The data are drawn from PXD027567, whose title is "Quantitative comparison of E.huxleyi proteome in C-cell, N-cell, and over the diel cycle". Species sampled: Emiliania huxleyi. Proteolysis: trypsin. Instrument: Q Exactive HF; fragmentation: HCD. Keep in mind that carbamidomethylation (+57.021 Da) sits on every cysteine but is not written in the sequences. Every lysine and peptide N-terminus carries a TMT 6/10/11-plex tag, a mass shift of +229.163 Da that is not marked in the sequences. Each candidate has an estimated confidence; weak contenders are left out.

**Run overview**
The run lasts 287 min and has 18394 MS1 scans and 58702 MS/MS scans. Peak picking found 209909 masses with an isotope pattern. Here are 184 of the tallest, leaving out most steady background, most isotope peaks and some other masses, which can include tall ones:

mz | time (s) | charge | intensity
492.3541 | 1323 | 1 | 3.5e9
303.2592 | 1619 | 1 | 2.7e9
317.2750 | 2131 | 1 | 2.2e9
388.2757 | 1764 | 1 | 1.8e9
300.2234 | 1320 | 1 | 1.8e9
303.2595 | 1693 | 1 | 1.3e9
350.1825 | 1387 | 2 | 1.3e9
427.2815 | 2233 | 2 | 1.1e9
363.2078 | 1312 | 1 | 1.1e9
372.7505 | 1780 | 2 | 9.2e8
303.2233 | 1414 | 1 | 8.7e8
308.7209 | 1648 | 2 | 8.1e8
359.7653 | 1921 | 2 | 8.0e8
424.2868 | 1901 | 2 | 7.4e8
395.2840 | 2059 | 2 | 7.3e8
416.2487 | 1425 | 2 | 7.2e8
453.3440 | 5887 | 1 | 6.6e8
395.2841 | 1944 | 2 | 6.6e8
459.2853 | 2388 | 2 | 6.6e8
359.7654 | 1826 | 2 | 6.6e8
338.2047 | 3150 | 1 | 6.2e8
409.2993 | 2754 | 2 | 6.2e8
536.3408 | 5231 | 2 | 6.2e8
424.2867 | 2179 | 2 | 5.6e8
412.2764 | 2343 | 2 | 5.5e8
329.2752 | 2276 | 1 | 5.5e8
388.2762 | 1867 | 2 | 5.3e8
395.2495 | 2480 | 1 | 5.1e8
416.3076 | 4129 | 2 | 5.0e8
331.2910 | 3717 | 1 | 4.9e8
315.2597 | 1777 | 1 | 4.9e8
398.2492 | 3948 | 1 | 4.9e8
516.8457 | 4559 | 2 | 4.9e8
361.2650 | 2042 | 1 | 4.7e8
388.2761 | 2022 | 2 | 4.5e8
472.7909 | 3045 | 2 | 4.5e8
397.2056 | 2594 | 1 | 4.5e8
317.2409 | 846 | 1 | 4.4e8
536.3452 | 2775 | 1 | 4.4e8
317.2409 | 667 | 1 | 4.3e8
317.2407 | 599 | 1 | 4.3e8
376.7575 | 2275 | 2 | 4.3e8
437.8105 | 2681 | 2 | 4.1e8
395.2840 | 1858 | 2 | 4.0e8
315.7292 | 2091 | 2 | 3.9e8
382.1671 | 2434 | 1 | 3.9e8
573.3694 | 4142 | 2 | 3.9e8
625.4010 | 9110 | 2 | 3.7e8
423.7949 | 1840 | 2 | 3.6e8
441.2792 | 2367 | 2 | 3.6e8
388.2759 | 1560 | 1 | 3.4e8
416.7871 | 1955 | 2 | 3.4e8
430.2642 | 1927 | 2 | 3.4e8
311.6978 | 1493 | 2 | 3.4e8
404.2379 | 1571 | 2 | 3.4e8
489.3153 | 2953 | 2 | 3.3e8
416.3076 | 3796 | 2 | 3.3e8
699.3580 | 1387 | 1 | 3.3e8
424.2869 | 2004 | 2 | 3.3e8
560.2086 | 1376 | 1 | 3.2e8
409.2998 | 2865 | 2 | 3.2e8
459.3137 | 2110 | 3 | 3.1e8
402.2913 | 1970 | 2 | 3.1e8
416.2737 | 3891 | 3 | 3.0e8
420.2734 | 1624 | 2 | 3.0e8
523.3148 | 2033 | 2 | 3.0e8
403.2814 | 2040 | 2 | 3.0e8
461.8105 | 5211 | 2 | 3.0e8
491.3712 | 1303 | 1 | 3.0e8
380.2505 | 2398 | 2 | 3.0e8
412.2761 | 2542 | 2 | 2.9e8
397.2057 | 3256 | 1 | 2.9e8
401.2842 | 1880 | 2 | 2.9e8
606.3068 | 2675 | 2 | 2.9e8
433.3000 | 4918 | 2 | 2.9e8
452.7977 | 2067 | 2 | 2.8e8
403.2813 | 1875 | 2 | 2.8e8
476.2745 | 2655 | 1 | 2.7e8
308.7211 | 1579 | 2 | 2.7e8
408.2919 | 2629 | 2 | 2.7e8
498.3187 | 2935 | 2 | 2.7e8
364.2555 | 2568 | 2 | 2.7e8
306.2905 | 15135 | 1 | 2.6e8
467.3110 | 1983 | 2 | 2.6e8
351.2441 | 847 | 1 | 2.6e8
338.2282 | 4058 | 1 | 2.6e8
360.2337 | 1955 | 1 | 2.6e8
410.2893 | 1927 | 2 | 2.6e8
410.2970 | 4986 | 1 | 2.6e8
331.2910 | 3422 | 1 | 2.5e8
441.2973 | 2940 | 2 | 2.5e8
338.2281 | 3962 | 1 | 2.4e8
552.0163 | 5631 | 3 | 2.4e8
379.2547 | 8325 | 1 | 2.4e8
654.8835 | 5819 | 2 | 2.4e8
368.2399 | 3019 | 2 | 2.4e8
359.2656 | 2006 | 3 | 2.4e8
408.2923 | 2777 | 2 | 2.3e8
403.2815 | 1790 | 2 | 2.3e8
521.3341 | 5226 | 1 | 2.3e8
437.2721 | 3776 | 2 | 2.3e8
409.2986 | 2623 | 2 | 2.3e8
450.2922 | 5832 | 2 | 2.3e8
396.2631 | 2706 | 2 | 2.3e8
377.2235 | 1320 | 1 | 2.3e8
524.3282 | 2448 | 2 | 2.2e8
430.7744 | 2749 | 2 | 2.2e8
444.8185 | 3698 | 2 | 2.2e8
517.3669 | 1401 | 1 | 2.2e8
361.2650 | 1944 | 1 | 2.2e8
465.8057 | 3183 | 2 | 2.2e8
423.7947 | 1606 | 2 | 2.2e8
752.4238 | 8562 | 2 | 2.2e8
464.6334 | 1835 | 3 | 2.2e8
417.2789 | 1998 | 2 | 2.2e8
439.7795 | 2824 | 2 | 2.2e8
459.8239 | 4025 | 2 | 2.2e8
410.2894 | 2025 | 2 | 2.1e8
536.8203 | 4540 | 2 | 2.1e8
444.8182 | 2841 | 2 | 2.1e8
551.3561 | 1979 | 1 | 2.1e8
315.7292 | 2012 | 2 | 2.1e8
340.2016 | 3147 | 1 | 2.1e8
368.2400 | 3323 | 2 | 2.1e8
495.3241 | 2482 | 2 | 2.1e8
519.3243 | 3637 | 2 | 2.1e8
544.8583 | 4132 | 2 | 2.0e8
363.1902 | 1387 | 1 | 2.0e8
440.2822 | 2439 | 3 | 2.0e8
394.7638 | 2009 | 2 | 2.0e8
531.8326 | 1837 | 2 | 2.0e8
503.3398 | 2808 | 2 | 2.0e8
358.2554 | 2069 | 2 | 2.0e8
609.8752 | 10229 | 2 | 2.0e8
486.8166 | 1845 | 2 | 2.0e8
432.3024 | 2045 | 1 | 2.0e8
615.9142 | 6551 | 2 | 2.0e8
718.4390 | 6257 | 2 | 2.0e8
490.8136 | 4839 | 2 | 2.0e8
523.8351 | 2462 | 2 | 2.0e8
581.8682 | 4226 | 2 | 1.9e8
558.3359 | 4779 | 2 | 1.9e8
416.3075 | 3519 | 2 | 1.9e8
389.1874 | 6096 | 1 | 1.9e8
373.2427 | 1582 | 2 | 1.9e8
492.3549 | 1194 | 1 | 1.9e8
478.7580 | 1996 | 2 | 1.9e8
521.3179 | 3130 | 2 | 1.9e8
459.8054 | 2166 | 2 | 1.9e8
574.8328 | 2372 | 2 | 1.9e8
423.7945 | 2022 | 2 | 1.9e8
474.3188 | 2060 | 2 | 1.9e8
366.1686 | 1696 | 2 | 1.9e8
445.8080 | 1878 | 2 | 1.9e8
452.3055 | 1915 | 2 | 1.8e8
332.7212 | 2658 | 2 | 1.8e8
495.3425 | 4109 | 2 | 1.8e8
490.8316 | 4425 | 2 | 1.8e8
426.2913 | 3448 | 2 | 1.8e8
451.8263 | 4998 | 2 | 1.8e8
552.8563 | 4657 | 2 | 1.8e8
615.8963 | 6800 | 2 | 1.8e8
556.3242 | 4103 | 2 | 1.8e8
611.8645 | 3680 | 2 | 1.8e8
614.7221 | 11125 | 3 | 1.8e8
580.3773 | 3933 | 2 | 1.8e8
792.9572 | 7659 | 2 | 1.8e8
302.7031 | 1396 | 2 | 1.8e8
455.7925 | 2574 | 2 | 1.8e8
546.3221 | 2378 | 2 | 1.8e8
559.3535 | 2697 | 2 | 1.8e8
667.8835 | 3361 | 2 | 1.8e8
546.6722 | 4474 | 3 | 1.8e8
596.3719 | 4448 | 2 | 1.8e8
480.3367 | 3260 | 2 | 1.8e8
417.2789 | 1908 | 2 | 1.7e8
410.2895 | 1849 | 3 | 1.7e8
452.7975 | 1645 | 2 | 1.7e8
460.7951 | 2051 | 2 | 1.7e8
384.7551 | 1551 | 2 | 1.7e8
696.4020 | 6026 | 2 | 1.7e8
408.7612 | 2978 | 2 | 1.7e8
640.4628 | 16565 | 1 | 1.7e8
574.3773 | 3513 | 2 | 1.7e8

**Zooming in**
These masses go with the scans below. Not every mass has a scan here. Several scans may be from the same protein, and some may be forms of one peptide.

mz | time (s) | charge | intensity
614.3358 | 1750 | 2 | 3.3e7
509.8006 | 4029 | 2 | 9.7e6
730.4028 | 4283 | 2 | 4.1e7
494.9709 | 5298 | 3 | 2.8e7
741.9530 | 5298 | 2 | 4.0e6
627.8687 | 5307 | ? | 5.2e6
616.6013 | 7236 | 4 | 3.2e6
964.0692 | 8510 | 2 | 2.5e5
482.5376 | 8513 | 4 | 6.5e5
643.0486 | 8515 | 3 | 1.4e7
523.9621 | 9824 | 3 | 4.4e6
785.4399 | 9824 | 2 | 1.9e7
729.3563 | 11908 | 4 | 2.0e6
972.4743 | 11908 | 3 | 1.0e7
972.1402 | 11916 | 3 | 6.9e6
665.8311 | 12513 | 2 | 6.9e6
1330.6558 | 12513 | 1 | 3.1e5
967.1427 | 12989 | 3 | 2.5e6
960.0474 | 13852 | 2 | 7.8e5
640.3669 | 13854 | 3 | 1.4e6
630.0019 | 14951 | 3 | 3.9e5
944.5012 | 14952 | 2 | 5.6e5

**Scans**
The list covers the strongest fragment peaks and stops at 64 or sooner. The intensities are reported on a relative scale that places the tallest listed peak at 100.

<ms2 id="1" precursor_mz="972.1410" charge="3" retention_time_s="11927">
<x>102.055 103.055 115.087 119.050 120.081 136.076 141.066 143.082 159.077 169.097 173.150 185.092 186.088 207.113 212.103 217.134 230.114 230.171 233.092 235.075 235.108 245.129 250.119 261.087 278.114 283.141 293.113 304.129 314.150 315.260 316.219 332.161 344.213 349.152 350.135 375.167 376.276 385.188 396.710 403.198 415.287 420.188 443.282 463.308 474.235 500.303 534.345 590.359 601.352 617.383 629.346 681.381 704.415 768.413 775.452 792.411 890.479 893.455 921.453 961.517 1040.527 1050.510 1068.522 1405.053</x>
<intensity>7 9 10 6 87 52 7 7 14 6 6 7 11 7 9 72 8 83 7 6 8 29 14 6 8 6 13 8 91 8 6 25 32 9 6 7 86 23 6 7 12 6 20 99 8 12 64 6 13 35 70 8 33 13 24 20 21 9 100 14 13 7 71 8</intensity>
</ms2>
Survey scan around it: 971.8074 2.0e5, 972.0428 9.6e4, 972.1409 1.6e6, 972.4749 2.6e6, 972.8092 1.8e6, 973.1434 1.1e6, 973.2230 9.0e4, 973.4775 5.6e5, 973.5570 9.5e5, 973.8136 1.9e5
Fragment annotation:
921.453: b6
463.308: y2
314.150: PFS-18 internal
120.081: imm F
376.276: y1
230.171: intact tag
217.134: FP-28 internal
1068.522: b7
629.346: b4
534.345: y3
136.076: imm Y
617.383: y4-64
704.415: y5-64
344.213: b1
245.129: FP internal
332.161: PFS internal
775.452: y6-64
890.479: y7-64
443.282: b2
792.411: b5
250.119: NY-28 internal
961.517: y8-64
159.077: SA internal
768.413: y5
1040.527: a7
601.352: a4
293.113: EY internal
500.303: b3
415.287: a2
186.088: AN internal
115.087: AA-28 internal
349.152: ANY internal
893.455: a6
212.103: SAA-18 internal
681.381: y4
230.114: SAA internal
278.114: NY internal
474.235: PFSAA internal
235.108: FS internal
403.198: PFSA internal
141.066: SA-18 internal
102.055: imm E
1050.510: b7-18
143.082: AA internal
207.113: FS-28 internal
420.188: AANY internal
235.075: SM(ox) internal
316.219: a1
350.135: GEY internal
Sequence: NVGEYEFPFSAAANYADASM(ox)ASK
Certainty: very strong, 99%

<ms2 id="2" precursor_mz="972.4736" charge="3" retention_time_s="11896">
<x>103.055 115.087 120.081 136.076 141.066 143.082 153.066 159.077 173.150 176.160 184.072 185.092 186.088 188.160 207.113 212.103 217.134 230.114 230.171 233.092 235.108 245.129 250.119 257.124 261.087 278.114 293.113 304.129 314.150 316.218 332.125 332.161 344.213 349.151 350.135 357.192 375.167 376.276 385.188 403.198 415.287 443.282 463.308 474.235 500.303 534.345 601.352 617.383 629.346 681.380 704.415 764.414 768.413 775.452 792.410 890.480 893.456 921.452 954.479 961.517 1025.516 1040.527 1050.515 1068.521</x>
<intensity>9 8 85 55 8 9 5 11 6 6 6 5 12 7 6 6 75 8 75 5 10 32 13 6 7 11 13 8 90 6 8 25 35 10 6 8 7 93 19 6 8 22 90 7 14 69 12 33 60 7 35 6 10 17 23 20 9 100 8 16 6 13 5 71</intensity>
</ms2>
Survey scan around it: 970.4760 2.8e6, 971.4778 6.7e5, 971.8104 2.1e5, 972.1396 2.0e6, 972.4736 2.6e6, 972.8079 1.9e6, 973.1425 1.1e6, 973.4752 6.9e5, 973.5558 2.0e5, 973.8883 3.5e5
Fragment annotation:
921.452: b6
376.276: y1
314.150: PFS-18 internal
463.308: y2
120.081: imm F
230.171: intact tag
217.134: FP-28 internal
1068.521: b7
534.345: y3
629.346: b4
136.076: imm Y
704.415: y5-64
344.213: b1
617.383: y4-64
245.129: FP internal
332.161: PFS internal
792.410: b5
443.282: b2
890.480: y7-64
775.452: y6-64
961.517: y8-64
500.303: b3
250.119: NY-28 internal
293.113: EY internal
1040.527: a7
186.088: AN internal
601.352: a4
159.077: SA internal
278.114: NY internal
235.108: FS internal
768.413: y5
349.151: ANY internal
143.082: AA internal
893.456: a6
230.114: SAA internal
115.087: AA-28 internal
954.479: y7
332.125: GEY-18 internal
415.287: a2
141.066: SA-18 internal
681.380: y4
474.235: PFSAA internal
316.218: a1
207.113: FS-28 internal
403.198: PFSA internal
212.103: SAA-18 internal
257.124: AAN internal
764.414: a5
1025.516: y8
350.135: GEY internal
1050.515: b7-18
Sequence: NVGEYEFPFSAAANYADASM(ox)ASK with an M+1 precursor
Certainty: very strong, 99%

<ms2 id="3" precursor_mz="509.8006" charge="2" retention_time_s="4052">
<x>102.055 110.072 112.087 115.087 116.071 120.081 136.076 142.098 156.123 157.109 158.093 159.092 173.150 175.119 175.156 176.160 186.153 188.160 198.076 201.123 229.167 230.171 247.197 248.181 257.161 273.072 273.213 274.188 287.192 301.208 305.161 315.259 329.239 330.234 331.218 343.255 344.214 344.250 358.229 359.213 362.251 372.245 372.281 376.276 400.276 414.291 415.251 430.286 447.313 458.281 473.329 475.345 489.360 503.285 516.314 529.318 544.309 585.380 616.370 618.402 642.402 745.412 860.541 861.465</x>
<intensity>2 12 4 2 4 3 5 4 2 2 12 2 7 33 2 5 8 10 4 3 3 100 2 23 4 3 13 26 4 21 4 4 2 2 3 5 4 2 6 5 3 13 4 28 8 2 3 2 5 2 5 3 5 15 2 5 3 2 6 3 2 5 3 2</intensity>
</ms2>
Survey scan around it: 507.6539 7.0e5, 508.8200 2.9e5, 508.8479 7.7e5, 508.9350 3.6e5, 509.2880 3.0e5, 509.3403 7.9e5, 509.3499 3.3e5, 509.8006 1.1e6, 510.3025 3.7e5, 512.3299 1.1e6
Fragment annotation:
230.171: intact tag
175.119: y1
274.188: y2
301.208: b1
503.285: b3
273.213: a1
372.245: b2
158.093: y1-17
616.370: b4
745.412: b5
112.087: imm R-17
257.161: y2-17
102.055: imm E
344.250: a2
157.109: y1-18
516.314: y4
Sequence: AAMIEVR
Certainty: moderate, 75%
Competing matches: something unlisted, very weak, 25%

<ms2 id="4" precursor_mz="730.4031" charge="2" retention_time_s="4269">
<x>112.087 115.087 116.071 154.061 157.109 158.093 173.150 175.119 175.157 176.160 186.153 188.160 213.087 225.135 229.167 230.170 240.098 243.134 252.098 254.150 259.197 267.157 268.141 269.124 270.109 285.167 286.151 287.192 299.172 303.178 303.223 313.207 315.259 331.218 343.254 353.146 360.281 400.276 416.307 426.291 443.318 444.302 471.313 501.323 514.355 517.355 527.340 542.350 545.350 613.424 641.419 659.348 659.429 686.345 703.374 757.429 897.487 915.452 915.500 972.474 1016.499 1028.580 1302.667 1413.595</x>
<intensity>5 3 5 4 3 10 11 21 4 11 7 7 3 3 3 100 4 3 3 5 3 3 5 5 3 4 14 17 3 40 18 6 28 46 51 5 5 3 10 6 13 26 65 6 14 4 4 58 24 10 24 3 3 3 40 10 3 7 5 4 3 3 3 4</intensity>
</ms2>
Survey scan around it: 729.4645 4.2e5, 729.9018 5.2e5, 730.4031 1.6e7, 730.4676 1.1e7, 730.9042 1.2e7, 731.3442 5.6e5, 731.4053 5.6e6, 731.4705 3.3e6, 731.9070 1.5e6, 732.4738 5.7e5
Fragment annotation:
230.170: intact tag
331.218: b1
303.178: y2
703.374: y6
444.302: b2
545.350: b3
175.119: y1
303.223: a1
286.151: y2-17
416.307: a2
158.093: y1-17
757.429: b5
915.452: y8
426.291: b2-18
915.500: b7
112.087: imm R-17
285.167: y2-18
517.355: a3
527.340: b3-18
897.487: b7-18
1016.499: y9
157.109: y1-18
270.109: PDG internal
686.345: y6-17
1028.580: b8
Sequence: TITPDGTLEQR
Certainty: very strong, 99%

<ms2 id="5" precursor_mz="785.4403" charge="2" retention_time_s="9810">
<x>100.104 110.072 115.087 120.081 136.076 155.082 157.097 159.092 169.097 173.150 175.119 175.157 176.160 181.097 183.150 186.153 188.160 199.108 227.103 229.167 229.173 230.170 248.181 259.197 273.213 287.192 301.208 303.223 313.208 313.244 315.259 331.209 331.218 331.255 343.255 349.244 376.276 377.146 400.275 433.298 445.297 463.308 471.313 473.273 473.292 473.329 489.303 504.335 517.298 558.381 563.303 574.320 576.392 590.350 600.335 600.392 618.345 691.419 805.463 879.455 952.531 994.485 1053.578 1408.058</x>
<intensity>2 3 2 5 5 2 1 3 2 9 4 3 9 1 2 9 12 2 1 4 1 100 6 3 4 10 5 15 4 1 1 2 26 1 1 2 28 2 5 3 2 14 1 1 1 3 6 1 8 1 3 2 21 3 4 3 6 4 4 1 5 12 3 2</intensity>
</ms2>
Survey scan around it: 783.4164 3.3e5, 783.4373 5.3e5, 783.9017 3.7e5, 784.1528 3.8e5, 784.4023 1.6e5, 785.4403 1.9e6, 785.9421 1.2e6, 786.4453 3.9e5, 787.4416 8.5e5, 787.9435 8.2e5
Fragment annotation:
230.170: intact tag
376.276: y1
331.218: b1
576.392: y3
303.223: a1
463.308: y2
994.485: b6
517.298: b2
618.345: b3
489.303: a2
120.081: imm F
952.531: y6
600.335: b3-18
691.419: y4
805.463: y5
1053.578: y7
159.092: imm W
590.350: a3
377.146: FND internal
445.297: y2-18
879.455: b5
558.381: y3-18
Sequence: TWTFNDLSK
Certainty: very strong, 99%

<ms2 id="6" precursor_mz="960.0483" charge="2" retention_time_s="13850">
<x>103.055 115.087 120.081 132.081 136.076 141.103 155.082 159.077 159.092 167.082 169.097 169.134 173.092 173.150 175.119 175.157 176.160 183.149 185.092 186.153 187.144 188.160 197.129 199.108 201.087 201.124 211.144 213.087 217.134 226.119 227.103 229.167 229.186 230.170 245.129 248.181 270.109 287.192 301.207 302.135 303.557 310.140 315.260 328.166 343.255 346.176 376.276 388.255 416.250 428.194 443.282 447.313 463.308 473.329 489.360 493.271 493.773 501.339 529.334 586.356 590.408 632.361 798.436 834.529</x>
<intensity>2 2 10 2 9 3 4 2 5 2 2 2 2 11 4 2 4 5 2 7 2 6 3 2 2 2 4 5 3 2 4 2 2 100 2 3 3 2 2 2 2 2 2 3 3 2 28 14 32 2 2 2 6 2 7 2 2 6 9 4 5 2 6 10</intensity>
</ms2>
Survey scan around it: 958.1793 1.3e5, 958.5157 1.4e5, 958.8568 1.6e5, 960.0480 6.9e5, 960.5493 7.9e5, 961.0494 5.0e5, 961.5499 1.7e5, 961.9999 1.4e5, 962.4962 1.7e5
Fragment annotation:
230.170: intact tag
416.250: b1
376.276: y1
388.255: a1
120.081: imm F
834.529: y5
529.334: b2
489.360: y2
501.339: a2
798.436: b5
590.408: y3
159.092: imm W
586.356: b3
270.109: GPD internal
328.166: TPF-18 internal
346.176: TPF internal
Sequence: WIGPDWTPFTLK
Certainty: strong, 95%
Competing matches: WLGPDWTPFTLK, very weak, 5%
I/L variants: identical fragment masses.

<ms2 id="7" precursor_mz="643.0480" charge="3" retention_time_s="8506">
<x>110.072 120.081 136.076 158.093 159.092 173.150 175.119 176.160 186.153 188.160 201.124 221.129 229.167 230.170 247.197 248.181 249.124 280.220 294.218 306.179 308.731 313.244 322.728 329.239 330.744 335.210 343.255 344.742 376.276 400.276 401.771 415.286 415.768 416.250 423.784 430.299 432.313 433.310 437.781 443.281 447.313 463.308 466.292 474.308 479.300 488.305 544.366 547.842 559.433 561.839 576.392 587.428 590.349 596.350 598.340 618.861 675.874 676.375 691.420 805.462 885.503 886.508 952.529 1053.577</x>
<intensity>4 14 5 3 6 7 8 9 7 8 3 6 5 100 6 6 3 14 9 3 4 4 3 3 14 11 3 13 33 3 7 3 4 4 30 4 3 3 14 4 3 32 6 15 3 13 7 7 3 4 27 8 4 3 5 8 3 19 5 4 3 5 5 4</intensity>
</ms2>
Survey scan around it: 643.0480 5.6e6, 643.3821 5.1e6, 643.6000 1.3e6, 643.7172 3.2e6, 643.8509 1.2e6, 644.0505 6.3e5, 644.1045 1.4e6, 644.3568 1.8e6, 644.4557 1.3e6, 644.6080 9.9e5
Relative to scan 5, the neutral mass is about 357.26 Da heavier. Recurring here: scan 5's y1, y2, y3, y4, y5, y6 and y7.
Fragment annotation:
230.170: intact tag
376.276: y1
463.308: y2
576.392: y3
676.375: b7^2+
120.081: imm F
437.781: b3^2+
344.742: b2^2+
488.305: b4^2+
294.218: b1^2+
587.428: b1
618.861: b6^2+
159.092: imm W
691.420: y4
952.529: y6
1053.577: y7
805.462: y5
561.839: b5^2+
479.300: b4-18^2+
559.433: a1
Sequence: KTWTFNDLSK
Certainty: very strong, 99%

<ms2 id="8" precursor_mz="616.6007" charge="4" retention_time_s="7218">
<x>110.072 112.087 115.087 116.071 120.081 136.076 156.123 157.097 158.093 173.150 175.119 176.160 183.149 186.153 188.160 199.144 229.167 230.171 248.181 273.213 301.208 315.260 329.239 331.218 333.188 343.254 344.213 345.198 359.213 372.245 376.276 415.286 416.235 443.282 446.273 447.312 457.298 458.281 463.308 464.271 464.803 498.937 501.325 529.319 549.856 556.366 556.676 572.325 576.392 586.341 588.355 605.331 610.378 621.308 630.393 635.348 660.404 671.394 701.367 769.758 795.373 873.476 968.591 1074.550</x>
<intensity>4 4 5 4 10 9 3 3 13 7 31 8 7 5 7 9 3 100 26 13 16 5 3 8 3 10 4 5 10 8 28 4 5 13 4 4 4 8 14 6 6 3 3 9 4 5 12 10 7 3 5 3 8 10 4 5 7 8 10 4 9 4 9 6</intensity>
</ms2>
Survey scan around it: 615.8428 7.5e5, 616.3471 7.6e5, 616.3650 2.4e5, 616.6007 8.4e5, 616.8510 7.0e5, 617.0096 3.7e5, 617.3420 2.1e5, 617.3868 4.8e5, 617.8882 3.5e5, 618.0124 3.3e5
Fragment annotation:
230.171: intact tag
175.119: y1
301.208: b1
158.093: y1-17
273.213: a1
556.676: y13^3+
136.076: imm Y
968.591: y9
795.373: b5
464.271: b2
635.348: b13^3+
112.087: imm R-17
446.273: y4
630.393: y6
333.188: y3
605.331: b7^2+
498.937: b9^3+
Sequence: AYSEDGKERPIQALIGTR with an M+1 precursor
Certainty: very strong, 99%

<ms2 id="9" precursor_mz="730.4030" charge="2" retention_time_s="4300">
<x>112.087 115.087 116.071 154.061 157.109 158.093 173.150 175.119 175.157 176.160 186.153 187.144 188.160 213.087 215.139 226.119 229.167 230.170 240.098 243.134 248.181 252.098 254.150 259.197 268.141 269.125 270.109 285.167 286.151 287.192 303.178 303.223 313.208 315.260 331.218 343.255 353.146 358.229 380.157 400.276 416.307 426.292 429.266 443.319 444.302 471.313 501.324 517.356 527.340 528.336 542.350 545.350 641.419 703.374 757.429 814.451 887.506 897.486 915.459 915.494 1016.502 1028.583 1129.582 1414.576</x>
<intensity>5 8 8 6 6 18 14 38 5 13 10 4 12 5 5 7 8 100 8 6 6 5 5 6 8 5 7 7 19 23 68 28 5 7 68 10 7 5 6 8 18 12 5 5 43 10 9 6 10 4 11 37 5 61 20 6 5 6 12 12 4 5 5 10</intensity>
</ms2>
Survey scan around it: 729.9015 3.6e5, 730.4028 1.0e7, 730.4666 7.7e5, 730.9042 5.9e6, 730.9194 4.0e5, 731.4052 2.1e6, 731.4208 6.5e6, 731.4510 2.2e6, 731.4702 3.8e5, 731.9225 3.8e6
The same precursor as scan 4. The peaks in common include that scan's b5, b7, b8, y1, y2, y6, y8 and y9.
Fragment annotation:
230.170: intact tag
331.218: b1
303.178: y2
703.374: y6
444.302: b2
175.119: y1
545.350: b3
303.223: a1
757.429: b5
286.151: y2-17
158.093: y1-17
416.307: a2
426.292: b2-18
915.459: y8
915.494: b7
527.340: b3-18
270.109: PDG internal
285.167: y2-18
517.356: a3
243.134: LE internal
157.109: y1-18
814.451: b6
897.486: b7-18
1028.583: b8
215.139: IT internal
213.087: PD internal
112.087: imm R-17
1129.582: y10
887.506: a7
187.144: IT-28 internal
1016.502: y9
Sequence: TITPDGTLEQR
Certainty: very strong, 99%

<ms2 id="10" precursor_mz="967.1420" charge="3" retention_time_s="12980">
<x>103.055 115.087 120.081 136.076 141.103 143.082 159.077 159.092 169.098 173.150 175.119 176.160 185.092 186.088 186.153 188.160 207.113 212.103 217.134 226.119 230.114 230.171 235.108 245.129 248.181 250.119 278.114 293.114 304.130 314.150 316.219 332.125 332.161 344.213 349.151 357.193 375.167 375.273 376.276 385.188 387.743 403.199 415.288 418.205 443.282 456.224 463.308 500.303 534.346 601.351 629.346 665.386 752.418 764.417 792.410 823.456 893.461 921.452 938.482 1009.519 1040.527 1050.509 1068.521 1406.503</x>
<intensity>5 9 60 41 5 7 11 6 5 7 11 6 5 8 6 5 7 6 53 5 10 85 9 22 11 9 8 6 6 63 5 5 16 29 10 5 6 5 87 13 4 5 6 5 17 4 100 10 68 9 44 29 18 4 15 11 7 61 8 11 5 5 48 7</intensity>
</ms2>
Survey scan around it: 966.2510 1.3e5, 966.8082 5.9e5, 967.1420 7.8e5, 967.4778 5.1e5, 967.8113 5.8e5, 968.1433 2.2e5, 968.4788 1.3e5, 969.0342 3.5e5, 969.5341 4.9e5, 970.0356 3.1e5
Fragment annotation:
463.308: y2
376.276: y1
230.171: intact tag
534.346: y3
314.150: PFS-18 internal
921.452: b6
120.081: imm F
217.134: FP-28 internal
1068.521: b7
629.346: b4
136.076: imm Y
344.213: b1
665.386: y4
245.129: FP internal
752.418: y5
443.282: b2
332.161: PFS internal
792.410: b5
1009.519: y8
823.456: y6
159.077: SA internal
349.151: ANY internal
230.114: SAA internal
500.303: b3
601.351: a4
115.087: AA-28 internal
235.108: FS internal
250.119: NY-28 internal
278.114: NY internal
938.482: y7
186.088: AN internal
143.082: AA internal
893.461: a6
207.113: FS-28 internal
415.288: a2
212.103: SAA-18 internal
293.114: EY internal
1040.527: a7
403.199: PFSA internal
1050.509: b7-18
316.219: a1
764.417: a5
Sequence: NVGEYEFPFSAAANYADASMASK with an M+1 precursor
Certainty: very strong, 99%

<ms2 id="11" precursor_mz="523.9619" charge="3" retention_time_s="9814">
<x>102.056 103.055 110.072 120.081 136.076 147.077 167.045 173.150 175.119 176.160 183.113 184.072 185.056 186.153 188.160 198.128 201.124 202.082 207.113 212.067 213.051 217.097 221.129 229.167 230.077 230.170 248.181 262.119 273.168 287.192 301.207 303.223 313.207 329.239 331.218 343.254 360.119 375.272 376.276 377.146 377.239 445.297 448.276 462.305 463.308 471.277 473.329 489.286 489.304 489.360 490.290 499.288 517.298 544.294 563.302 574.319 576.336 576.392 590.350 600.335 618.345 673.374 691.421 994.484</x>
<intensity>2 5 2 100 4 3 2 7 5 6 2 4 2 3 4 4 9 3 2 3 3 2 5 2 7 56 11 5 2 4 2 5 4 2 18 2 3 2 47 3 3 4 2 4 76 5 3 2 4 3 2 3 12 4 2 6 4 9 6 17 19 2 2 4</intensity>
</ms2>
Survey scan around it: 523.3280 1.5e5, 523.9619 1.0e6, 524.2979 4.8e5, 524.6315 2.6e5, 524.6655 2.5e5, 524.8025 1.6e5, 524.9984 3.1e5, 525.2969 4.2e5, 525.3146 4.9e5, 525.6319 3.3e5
The same neutral mass as scan 5, in a different charge state and at about the same time. The peaks in common include that scan's b1, b2, b3, b6, y1, y2, y3 and y4.
Fragment annotation:
120.081: imm F
463.308: y2
230.170: intact tag
376.276: y1
618.345: b3
331.218: b1
600.335: b3-18
517.298: b2
201.124: LS internal
576.392: y3
230.077: ND internal
590.350: a3
262.119: FN internal
303.223: a1
489.304: a2
445.297: y2-18
994.484: b6
499.288: b2-18
377.146: FND internal
202.082: ND-28 internal
183.113: LS-18 internal
691.421: y4
Sequence: TWTFNDLSK
Certainty: very strong, 99%

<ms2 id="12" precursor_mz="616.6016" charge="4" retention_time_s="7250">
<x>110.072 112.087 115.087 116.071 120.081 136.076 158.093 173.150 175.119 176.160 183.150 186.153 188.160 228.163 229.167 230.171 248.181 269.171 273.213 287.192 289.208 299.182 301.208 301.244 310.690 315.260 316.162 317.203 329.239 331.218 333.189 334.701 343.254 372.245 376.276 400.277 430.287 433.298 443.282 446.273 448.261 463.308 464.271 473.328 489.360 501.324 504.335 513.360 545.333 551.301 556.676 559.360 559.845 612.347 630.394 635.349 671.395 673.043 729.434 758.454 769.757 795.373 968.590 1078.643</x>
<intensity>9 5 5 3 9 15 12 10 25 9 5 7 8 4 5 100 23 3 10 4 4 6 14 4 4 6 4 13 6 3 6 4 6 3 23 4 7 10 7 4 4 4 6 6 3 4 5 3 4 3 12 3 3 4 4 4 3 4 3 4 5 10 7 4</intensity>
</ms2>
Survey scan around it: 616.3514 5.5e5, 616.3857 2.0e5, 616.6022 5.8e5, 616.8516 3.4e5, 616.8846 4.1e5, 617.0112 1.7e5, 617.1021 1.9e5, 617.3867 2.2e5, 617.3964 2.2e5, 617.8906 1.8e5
Fragment annotation:
230.171: intact tag
175.119: y1
136.076: imm Y
301.208: b1
556.676: y13^3+
158.093: y1-17
795.373: b5
273.213: a1
968.590: y9
464.271: b2
333.189: y3
112.087: imm R-17
630.394: y6
673.043: b14^3+
446.273: y4
635.349: b13^3+
758.454: y7
316.162: y3-17
559.360: y5
551.301: b3
Sequence: AYSEDGKERPIQALIGTR with an M+1 precursor
Certainty: very strong, 99%

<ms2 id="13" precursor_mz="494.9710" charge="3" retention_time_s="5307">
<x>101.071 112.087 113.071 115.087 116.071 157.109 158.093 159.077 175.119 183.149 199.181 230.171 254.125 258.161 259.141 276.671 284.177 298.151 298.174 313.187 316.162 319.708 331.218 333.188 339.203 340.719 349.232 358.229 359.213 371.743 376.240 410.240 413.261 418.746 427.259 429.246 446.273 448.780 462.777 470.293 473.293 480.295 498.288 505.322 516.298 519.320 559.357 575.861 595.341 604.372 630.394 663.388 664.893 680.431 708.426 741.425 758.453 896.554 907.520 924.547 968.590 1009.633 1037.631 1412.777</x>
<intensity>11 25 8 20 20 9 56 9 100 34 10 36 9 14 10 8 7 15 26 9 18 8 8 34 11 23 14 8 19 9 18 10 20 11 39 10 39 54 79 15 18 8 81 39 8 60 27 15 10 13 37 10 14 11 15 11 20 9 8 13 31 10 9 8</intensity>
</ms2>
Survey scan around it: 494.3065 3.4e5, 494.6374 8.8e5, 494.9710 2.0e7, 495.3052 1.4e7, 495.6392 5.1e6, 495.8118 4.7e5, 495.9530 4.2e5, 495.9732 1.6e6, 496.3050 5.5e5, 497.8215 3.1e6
Fragment annotation:
175.119: y1
498.288: b2-17
462.777: b6^2+
519.320: b7^2+
158.093: y1-17
446.273: y4
427.259: b5^2+
630.394: y6
230.171: intact tag
333.188: y3
968.590: y9
559.357: y5
298.174: b3-17^2+
112.087: imm R-17
758.453: y7
359.213: b1
316.162: y3-17
708.426: b4-17
575.861: b8^2+
258.161: b2^2+
924.547: b6
604.372: b9^2+
101.071: imm Q
418.746: b5-17^2+
741.425: y7-17
339.203: PIQ internal
410.240: PIQA internal
259.141: y2-17
1009.633: a7
429.246: y4-17
595.341: b3-17
157.109: y1-18
313.187: IQA internal
159.077: GT internal
1037.631: b7
896.554: a6
331.218: a1
907.520: b6-17
Sequence: ERPIQALIGTR
Certainty: very strong, 99%

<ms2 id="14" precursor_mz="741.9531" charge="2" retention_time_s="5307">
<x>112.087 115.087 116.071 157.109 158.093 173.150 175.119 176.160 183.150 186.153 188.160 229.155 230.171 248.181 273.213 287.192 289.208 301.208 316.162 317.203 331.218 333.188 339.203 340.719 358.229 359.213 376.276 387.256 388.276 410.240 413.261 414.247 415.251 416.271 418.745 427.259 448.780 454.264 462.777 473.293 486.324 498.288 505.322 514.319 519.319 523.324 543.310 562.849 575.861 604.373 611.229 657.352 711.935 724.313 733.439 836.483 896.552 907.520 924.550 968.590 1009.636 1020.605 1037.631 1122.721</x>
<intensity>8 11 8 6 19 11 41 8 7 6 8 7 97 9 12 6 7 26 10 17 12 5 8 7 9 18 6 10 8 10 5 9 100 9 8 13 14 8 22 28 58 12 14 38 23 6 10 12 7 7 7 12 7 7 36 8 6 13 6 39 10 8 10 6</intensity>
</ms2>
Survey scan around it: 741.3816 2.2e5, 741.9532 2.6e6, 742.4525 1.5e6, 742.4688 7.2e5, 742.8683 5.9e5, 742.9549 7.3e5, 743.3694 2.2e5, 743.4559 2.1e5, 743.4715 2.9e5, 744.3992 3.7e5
The same neutral mass as scan 13, in a different charge state and at about the same time. Recurring here: that scan's b6^2+, b7, b7^2+, b8^2+, b9^2+, y1, y3 and y9.
Fragment annotation:
230.171: intact tag
175.119: y1
968.590: y9
733.439: precursor-17^2+
519.319: b7^2+
462.777: b6^2+
158.093: y1-17
359.213: b1
907.520: b6-17
427.259: b5^2+
562.849: y10^2+
331.218: a1
498.288: b2-17
316.162: y3-17
410.240: PIQA internal
1037.631: b7
1009.636: a7
339.203: PIQ internal
836.483: b5-17
418.745: b5-17^2+
112.087: imm R-17
1020.605: b7-17
454.264: b6-17^2+
575.861: b8^2+
604.373: b9^2+
523.324: PIQAL internal
924.550: b6
157.109: y1-18
896.552: a6
333.188: y3
Sequence: ERPIQALIGTR
Certainty: very strong, 99%

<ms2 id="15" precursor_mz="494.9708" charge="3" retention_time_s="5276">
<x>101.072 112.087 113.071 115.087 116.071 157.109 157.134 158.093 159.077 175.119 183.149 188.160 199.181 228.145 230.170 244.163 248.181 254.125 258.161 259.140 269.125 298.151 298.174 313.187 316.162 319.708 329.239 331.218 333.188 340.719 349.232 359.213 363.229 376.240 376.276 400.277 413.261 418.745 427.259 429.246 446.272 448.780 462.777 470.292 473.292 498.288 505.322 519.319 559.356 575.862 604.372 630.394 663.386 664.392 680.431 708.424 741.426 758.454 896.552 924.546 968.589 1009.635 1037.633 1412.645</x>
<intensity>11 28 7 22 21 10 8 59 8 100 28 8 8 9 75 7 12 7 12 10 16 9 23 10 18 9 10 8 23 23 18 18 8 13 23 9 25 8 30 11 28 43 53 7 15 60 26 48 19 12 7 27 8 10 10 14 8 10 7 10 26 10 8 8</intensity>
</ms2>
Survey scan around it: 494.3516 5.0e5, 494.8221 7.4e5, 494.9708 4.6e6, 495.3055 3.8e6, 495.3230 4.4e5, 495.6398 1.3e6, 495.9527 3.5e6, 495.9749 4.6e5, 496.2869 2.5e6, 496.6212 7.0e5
The same precursor as scan 13. The peaks in common include that scan's b9^2+, y1, y3, y4, y5, y6, y7 and y9.
Fragment annotation:
175.119: y1
230.170: intact tag
498.288: b2-17
158.093: y1-17
462.777: b6^2+
519.319: b7^2+
427.259: b5^2+
446.272: y4
112.087: imm R-17
630.394: y6
968.589: y9
333.188: y3
298.174: b3-17^2+
559.356: y5
359.213: b1
316.162: y3-17
708.424: b4-17
575.862: b8^2+
258.161: b2^2+
429.246: y4-17
101.072: imm Q
259.140: y2-17
157.109: y1-18
758.454: y7
1009.635: a7
924.546: b6
313.187: IQA internal
1037.633: b7
331.218: a1
418.745: b5-17^2+
741.426: y7-17
159.077: GT internal
363.229: b4^2+
896.552: a6
604.372: b9^2+
Sequence: ERPIQALIGTR
Certainty: very strong, 99%

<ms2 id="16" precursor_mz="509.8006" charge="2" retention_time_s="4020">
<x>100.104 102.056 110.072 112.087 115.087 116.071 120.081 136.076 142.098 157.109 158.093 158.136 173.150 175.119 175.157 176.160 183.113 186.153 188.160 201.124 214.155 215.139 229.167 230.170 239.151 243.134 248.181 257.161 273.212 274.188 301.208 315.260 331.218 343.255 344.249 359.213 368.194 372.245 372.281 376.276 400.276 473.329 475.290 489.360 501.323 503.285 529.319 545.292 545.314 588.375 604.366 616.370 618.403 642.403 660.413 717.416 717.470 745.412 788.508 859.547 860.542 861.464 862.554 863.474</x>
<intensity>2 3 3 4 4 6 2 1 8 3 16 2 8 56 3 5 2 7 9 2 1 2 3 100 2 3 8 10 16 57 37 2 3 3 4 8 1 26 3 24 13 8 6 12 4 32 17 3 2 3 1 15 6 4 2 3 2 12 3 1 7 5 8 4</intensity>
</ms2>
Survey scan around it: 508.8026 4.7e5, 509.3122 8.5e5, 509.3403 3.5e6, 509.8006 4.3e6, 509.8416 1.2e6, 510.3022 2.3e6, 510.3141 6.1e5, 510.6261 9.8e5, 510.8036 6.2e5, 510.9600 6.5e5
Fragment annotation:
230.170: intact tag
274.188: y2
175.119: y1
301.208: b1
503.285: b3
372.245: b2
158.093: y1-17
273.212: a1
616.370: b4
745.412: b5
257.161: y2-17
475.290: a3
344.249: a2
112.087: imm R-17
588.375: a4
102.056: imm E
157.109: y1-18
717.416: a5
243.134: IE internal
215.139: IE-28 internal
Sequence: AAMIEVR
Certainty: moderate, 75%
Competing matches: something unlisted, very weak, 25%

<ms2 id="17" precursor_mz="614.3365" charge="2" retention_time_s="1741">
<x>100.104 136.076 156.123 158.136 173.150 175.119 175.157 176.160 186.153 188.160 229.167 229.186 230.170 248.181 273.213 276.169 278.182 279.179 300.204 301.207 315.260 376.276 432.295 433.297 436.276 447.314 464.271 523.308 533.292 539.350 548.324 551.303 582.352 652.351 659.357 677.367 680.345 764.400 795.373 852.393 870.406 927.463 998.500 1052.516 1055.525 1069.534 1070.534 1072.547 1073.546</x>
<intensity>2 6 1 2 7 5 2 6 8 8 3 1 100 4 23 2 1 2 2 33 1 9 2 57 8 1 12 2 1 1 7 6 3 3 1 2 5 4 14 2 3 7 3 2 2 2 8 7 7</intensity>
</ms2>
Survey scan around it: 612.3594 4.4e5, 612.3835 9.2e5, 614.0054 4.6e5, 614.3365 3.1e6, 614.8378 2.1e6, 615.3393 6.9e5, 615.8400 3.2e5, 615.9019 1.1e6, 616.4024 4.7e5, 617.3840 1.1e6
Fragment annotation:
230.170: intact tag
433.297: y2
301.207: b1
273.213: a1
795.373: b5
464.271: b2
376.276: y1
436.276: a2
548.324: y3
927.463: y6
551.303: b3
136.076: imm Y
680.345: b4
764.400: y5
652.351: a4
523.308: a3
677.367: y4
852.393: b6
533.292: b3-18
659.357: y4-18
Sequence: AYSEDGK
Certainty: very strong, 99%

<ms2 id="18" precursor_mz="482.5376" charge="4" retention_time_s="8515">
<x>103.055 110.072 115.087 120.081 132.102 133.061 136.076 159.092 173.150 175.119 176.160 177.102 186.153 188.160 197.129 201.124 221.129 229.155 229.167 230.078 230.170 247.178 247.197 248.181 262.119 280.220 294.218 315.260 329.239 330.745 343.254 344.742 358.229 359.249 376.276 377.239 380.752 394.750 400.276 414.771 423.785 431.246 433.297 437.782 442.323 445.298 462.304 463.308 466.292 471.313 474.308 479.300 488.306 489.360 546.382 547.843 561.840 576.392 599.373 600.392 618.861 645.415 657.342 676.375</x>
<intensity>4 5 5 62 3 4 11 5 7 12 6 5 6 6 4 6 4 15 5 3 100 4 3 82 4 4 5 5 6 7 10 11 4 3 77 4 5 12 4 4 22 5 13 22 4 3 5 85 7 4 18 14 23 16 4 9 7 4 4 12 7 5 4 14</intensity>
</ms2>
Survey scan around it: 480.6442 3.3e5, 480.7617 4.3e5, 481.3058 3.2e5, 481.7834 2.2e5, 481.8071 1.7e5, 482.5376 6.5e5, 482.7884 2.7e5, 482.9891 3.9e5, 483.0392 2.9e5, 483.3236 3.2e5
The same neutral mass as scan 7, in a different charge state and at about the same time. The peaks in common include that scan's b3^2+, b4^2+, b5^2+, b6^2+, b7^2+, y1, y2 and y3.
Fragment annotation:
230.170: intact tag
463.308: y2
376.276: y1
120.081: imm F
488.306: b4^2+
437.782: b3^2+
676.375: b7^2+
479.300: b4-18^2+
344.742: b2^2+
618.861: b6^2+
561.840: b5^2+
201.124: LS internal
294.218: b1^2+
159.092: imm W
576.392: y3
262.119: FN internal
230.078: ND internal
359.249: y1-17
445.298: y2-18
Sequence: KTWTFNDLSK
Certainty: very strong, 99%

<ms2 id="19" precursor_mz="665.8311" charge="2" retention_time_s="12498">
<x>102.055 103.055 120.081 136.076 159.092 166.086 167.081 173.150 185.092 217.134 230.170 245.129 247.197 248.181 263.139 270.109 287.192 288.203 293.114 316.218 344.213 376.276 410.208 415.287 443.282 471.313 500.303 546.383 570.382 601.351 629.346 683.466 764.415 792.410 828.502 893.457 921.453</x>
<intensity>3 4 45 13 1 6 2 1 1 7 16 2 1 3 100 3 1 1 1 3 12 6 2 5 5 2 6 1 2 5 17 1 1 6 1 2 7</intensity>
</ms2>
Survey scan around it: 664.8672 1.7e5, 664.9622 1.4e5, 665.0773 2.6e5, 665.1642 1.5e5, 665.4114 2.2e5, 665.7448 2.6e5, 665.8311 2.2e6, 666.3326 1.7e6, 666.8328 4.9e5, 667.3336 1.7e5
Compared with scan 1, this peptide measures about 1583.75 Da lighter. The peaks in common include scan 1's b1, b2, b3, b4, b5 and b6.
Fragment annotation:
263.139: y2
120.081: imm F
629.346: b4
230.170: intact tag
136.076: imm Y
344.213: b1
921.453: b6
500.303: b3
792.410: b5
166.086: y1
415.287: a2
601.351: a4
443.282: b2
316.218: a1
102.055: imm E
893.457: a6
245.129: y2-18
410.208: y3
293.114: EY internal
764.415: a5
Sequence: NVGEYEFPF
Certainty: very strong, 99%

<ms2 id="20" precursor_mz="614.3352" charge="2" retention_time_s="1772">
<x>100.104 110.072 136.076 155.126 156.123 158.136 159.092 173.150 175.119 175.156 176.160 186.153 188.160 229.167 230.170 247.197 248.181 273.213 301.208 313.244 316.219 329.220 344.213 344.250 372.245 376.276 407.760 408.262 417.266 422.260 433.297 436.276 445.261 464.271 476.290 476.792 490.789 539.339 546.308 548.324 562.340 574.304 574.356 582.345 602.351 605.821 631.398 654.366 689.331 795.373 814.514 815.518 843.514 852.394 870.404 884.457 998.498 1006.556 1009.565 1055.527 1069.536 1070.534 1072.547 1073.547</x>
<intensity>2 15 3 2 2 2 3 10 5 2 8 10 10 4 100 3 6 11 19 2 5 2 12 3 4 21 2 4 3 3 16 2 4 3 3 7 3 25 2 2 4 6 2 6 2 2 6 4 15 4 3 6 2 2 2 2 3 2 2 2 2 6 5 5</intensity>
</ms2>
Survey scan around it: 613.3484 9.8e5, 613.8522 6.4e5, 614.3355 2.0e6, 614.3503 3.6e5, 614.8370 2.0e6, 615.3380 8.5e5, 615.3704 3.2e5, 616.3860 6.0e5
Same precursor as scan 17. Shared peaks include that scan's b1, b2, b5, b6, y1, y2 and y3.
Fragment annotation:
230.170: intact tag
376.276: y1
301.208: b1
433.297: y2
273.213: a1
795.373: b5
136.076: imm Y
464.271: b2
436.276: a2
852.394: b6
605.821: precursor-17^2+
548.324: y3
Sequence: AYSEDGK
Certainty: very strong, 98%

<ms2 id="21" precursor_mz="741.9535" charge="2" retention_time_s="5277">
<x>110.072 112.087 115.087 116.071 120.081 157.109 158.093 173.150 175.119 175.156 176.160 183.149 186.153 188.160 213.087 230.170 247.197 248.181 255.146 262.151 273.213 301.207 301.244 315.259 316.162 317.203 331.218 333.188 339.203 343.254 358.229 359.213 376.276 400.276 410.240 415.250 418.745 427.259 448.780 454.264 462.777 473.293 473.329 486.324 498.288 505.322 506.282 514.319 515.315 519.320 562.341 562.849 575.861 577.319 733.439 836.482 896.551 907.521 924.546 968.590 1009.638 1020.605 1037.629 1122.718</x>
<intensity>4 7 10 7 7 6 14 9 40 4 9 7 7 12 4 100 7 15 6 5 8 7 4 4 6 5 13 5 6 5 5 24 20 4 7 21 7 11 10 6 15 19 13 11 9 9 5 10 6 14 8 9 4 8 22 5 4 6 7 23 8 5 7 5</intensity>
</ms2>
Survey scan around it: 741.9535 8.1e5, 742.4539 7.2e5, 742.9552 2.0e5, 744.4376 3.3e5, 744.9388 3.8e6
Same precursor as scan 14. Shared peaks include scan 14's b6^2+, b7, b7^2+, b8^2+, y1, y3, y9 and y10^2+.
Fragment annotation:
230.170: intact tag
175.119: y1
359.213: b1
968.590: y9
733.439: precursor-17^2+
462.777: b6^2+
519.320: b7^2+
158.093: y1-17
331.218: a1
427.259: b5^2+
498.288: b2-17
562.849: y10^2+
1009.638: a7
112.087: imm R-17
1037.629: b7
418.745: b5-17^2+
410.240: PIQA internal
924.546: b6
316.162: y3-17
515.315: b2
339.203: PIQ internal
157.109: y1-18
907.521: b6-17
454.264: b6-17^2+
836.482: b5-17
333.188: y3
1020.605: b7-17
896.551: a6
575.861: b8^2+
Sequence: ERPIQALIGTR
Certainty: very strong, 99%

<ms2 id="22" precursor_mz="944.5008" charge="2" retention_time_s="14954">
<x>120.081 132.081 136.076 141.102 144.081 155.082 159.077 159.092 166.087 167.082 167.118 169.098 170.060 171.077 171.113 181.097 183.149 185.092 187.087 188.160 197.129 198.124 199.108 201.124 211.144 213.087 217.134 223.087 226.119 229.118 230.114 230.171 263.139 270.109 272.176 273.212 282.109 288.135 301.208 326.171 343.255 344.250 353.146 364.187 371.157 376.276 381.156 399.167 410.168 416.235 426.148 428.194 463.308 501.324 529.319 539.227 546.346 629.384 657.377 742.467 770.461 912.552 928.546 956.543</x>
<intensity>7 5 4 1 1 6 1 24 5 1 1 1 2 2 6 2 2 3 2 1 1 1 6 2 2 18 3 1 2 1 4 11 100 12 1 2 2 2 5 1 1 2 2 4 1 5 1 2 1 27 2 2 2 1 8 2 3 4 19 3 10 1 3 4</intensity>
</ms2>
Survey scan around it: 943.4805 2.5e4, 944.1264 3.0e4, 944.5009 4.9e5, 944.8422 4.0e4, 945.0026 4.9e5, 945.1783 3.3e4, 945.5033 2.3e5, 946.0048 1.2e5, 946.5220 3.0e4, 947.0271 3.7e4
Fragment annotation:
263.139: y2
416.235: b2
159.092: imm W
657.377: b4
213.087: PD internal
270.109: GPD internal
230.171: intact tag
770.461: b5
529.319: b3
120.081: imm F
155.082: GP internal
171.113: IG internal
199.108: TP internal
301.208: b1
166.087: y1
956.543: b6
364.187: y3
629.384: a4
185.092: PD-28 internal
928.546: a6
742.467: a5
273.212: a1
399.167: PDW internal
288.135: WT internal
201.124: DI-28 internal
181.097: TP-18 internal
229.118: DI internal
501.324: a3
Sequence: ADIQLWIGPDWTPF
Certainty: very strong, 99%

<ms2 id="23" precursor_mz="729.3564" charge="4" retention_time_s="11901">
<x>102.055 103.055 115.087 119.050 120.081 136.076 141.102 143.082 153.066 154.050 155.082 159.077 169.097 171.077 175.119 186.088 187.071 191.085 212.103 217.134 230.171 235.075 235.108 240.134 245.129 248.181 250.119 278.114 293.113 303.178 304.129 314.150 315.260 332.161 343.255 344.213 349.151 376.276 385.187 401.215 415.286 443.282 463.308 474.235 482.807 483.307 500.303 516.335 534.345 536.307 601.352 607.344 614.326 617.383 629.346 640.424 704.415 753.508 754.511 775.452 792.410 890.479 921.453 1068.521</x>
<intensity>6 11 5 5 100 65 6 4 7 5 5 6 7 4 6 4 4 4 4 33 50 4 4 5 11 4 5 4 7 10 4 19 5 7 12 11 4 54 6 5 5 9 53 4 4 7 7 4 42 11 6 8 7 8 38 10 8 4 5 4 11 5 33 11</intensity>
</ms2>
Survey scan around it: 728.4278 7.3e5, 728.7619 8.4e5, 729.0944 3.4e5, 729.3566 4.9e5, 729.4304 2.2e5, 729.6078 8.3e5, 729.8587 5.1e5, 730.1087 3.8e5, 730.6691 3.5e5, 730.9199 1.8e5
Same neutral mass as scan 1, in a different charge state and at about the same time. The peaks in common include that scan's b3, b4, b5, b6, b7, y1, y2 and y3.
Fragment annotation:
120.081: imm F
136.076: imm Y
376.276: y1
463.308: y2
230.171: intact tag
534.345: y3
629.346: b4
217.134: FP-28 internal
921.453: b6
314.150: PFS-18 internal
245.129: FP internal
792.410: b5
1068.521: b7
344.213: b1
443.282: b2
617.383: y4-64
704.415: y5-64
500.303: b3
293.113: EY internal
332.161: PFS internal
102.055: imm E
159.077: SA internal
601.352: a4
890.479: y7-64
250.119: NY-28 internal
115.087: AA-28 internal
415.286: a2
235.108: FS internal
143.082: AA internal
186.088: AN internal
775.452: y6-64
349.151: ANY internal
187.071: GE internal
474.235: PFSAA internal
516.335: y3-18
278.114: NY internal
235.075: SM(ox) internal
Sequence: NVGEYEFPFSAAANYADASM(ox)ASK
Certainty: strong, 90%

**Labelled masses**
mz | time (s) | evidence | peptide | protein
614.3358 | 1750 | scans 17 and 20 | AYSEDGK | Uncharacterized protein (A0A7S3WYB4)
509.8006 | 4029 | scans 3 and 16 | AAMIEVR (uncertain) | Uncharacterized protein (A0A7S3WYB4), if the peptide is right
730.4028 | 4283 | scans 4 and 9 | TITPDGTLEQR | Uncharacterized protein (A0A7S3WYB4)
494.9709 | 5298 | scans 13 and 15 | ERPIQALIGTR | Uncharacterized protein (A0A7S3WYB4)
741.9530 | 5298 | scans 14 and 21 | ERPIQALIGTR | Uncharacterized protein (A0A7S3WYB4)
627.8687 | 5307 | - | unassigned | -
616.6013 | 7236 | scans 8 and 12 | AYSEDGKERPIQALIGTR with an M+1 precursor | Uncharacterized protein (A0A7S3WYB4)
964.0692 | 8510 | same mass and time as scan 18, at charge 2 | KTWTFNDLSK | Uncharacterized protein (A0A7S3WYB4)
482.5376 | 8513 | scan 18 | KTWTFNDLSK | Uncharacterized protein (A0A7S3WYB4)
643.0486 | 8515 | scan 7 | KTWTFNDLSK | Uncharacterized protein (A0A7S3WYB4)
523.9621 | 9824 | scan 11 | TWTFNDLSK | Uncharacterized protein (A0A7S3WYB4)
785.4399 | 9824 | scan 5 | TWTFNDLSK | Uncharacterized protein (A0A7S3WYB4)
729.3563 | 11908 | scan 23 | NVGEYEFPFSAAANYADASM(ox)ASK | Uncharacterized protein (A0A7S3WYB4)
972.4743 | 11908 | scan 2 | NVGEYEFPFSAAANYADASM(ox)ASK with an M+1 precursor | Uncharacterized protein (A0A7S3WYB4)
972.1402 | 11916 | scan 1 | NVGEYEFPFSAAANYADASM(ox)ASK | Uncharacterized protein (A0A7S3WYB4)
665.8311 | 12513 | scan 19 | NVGEYEFPF | Uncharacterized protein (A0A7S3WYB4)
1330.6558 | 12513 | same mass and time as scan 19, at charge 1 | NVGEYEFPF | Uncharacterized protein (A0A7S3WYB4)
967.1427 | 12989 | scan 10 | NVGEYEFPFSAAANYADASMASK with an M+1 precursor | Uncharacterized protein (A0A7S3WYB4)
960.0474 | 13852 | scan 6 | WIGPDWTPFTLK | Uncharacterized protein (A0A7S3WYB4)
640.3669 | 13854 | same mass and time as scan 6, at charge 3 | WIGPDWTPFTLK | Uncharacterized protein (A0A7S3WYB4)
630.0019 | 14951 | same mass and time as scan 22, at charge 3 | ADIQLWIGPDWTPF | Uncharacterized protein (A0A7S3WYB4)
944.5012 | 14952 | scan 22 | ADIQLWIGPDWTPF | Uncharacterized protein (A0A7S3WYB4)

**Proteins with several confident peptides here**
- Scans 1, 2, 4, 5, 6, 7, 8, 9, 10, 11, 12, 13, 14, 15, 17, 18, 19, 20, 21, 22 and 23: 10 peptides of Uncharacterized protein (EHUX00137_LOCUS36808, A0A7S3WYB4). These scans cover residues 50-60, 67-76, 92-126 and 136-158 of its 258 residues. Scans 3 and 16 may belong here too.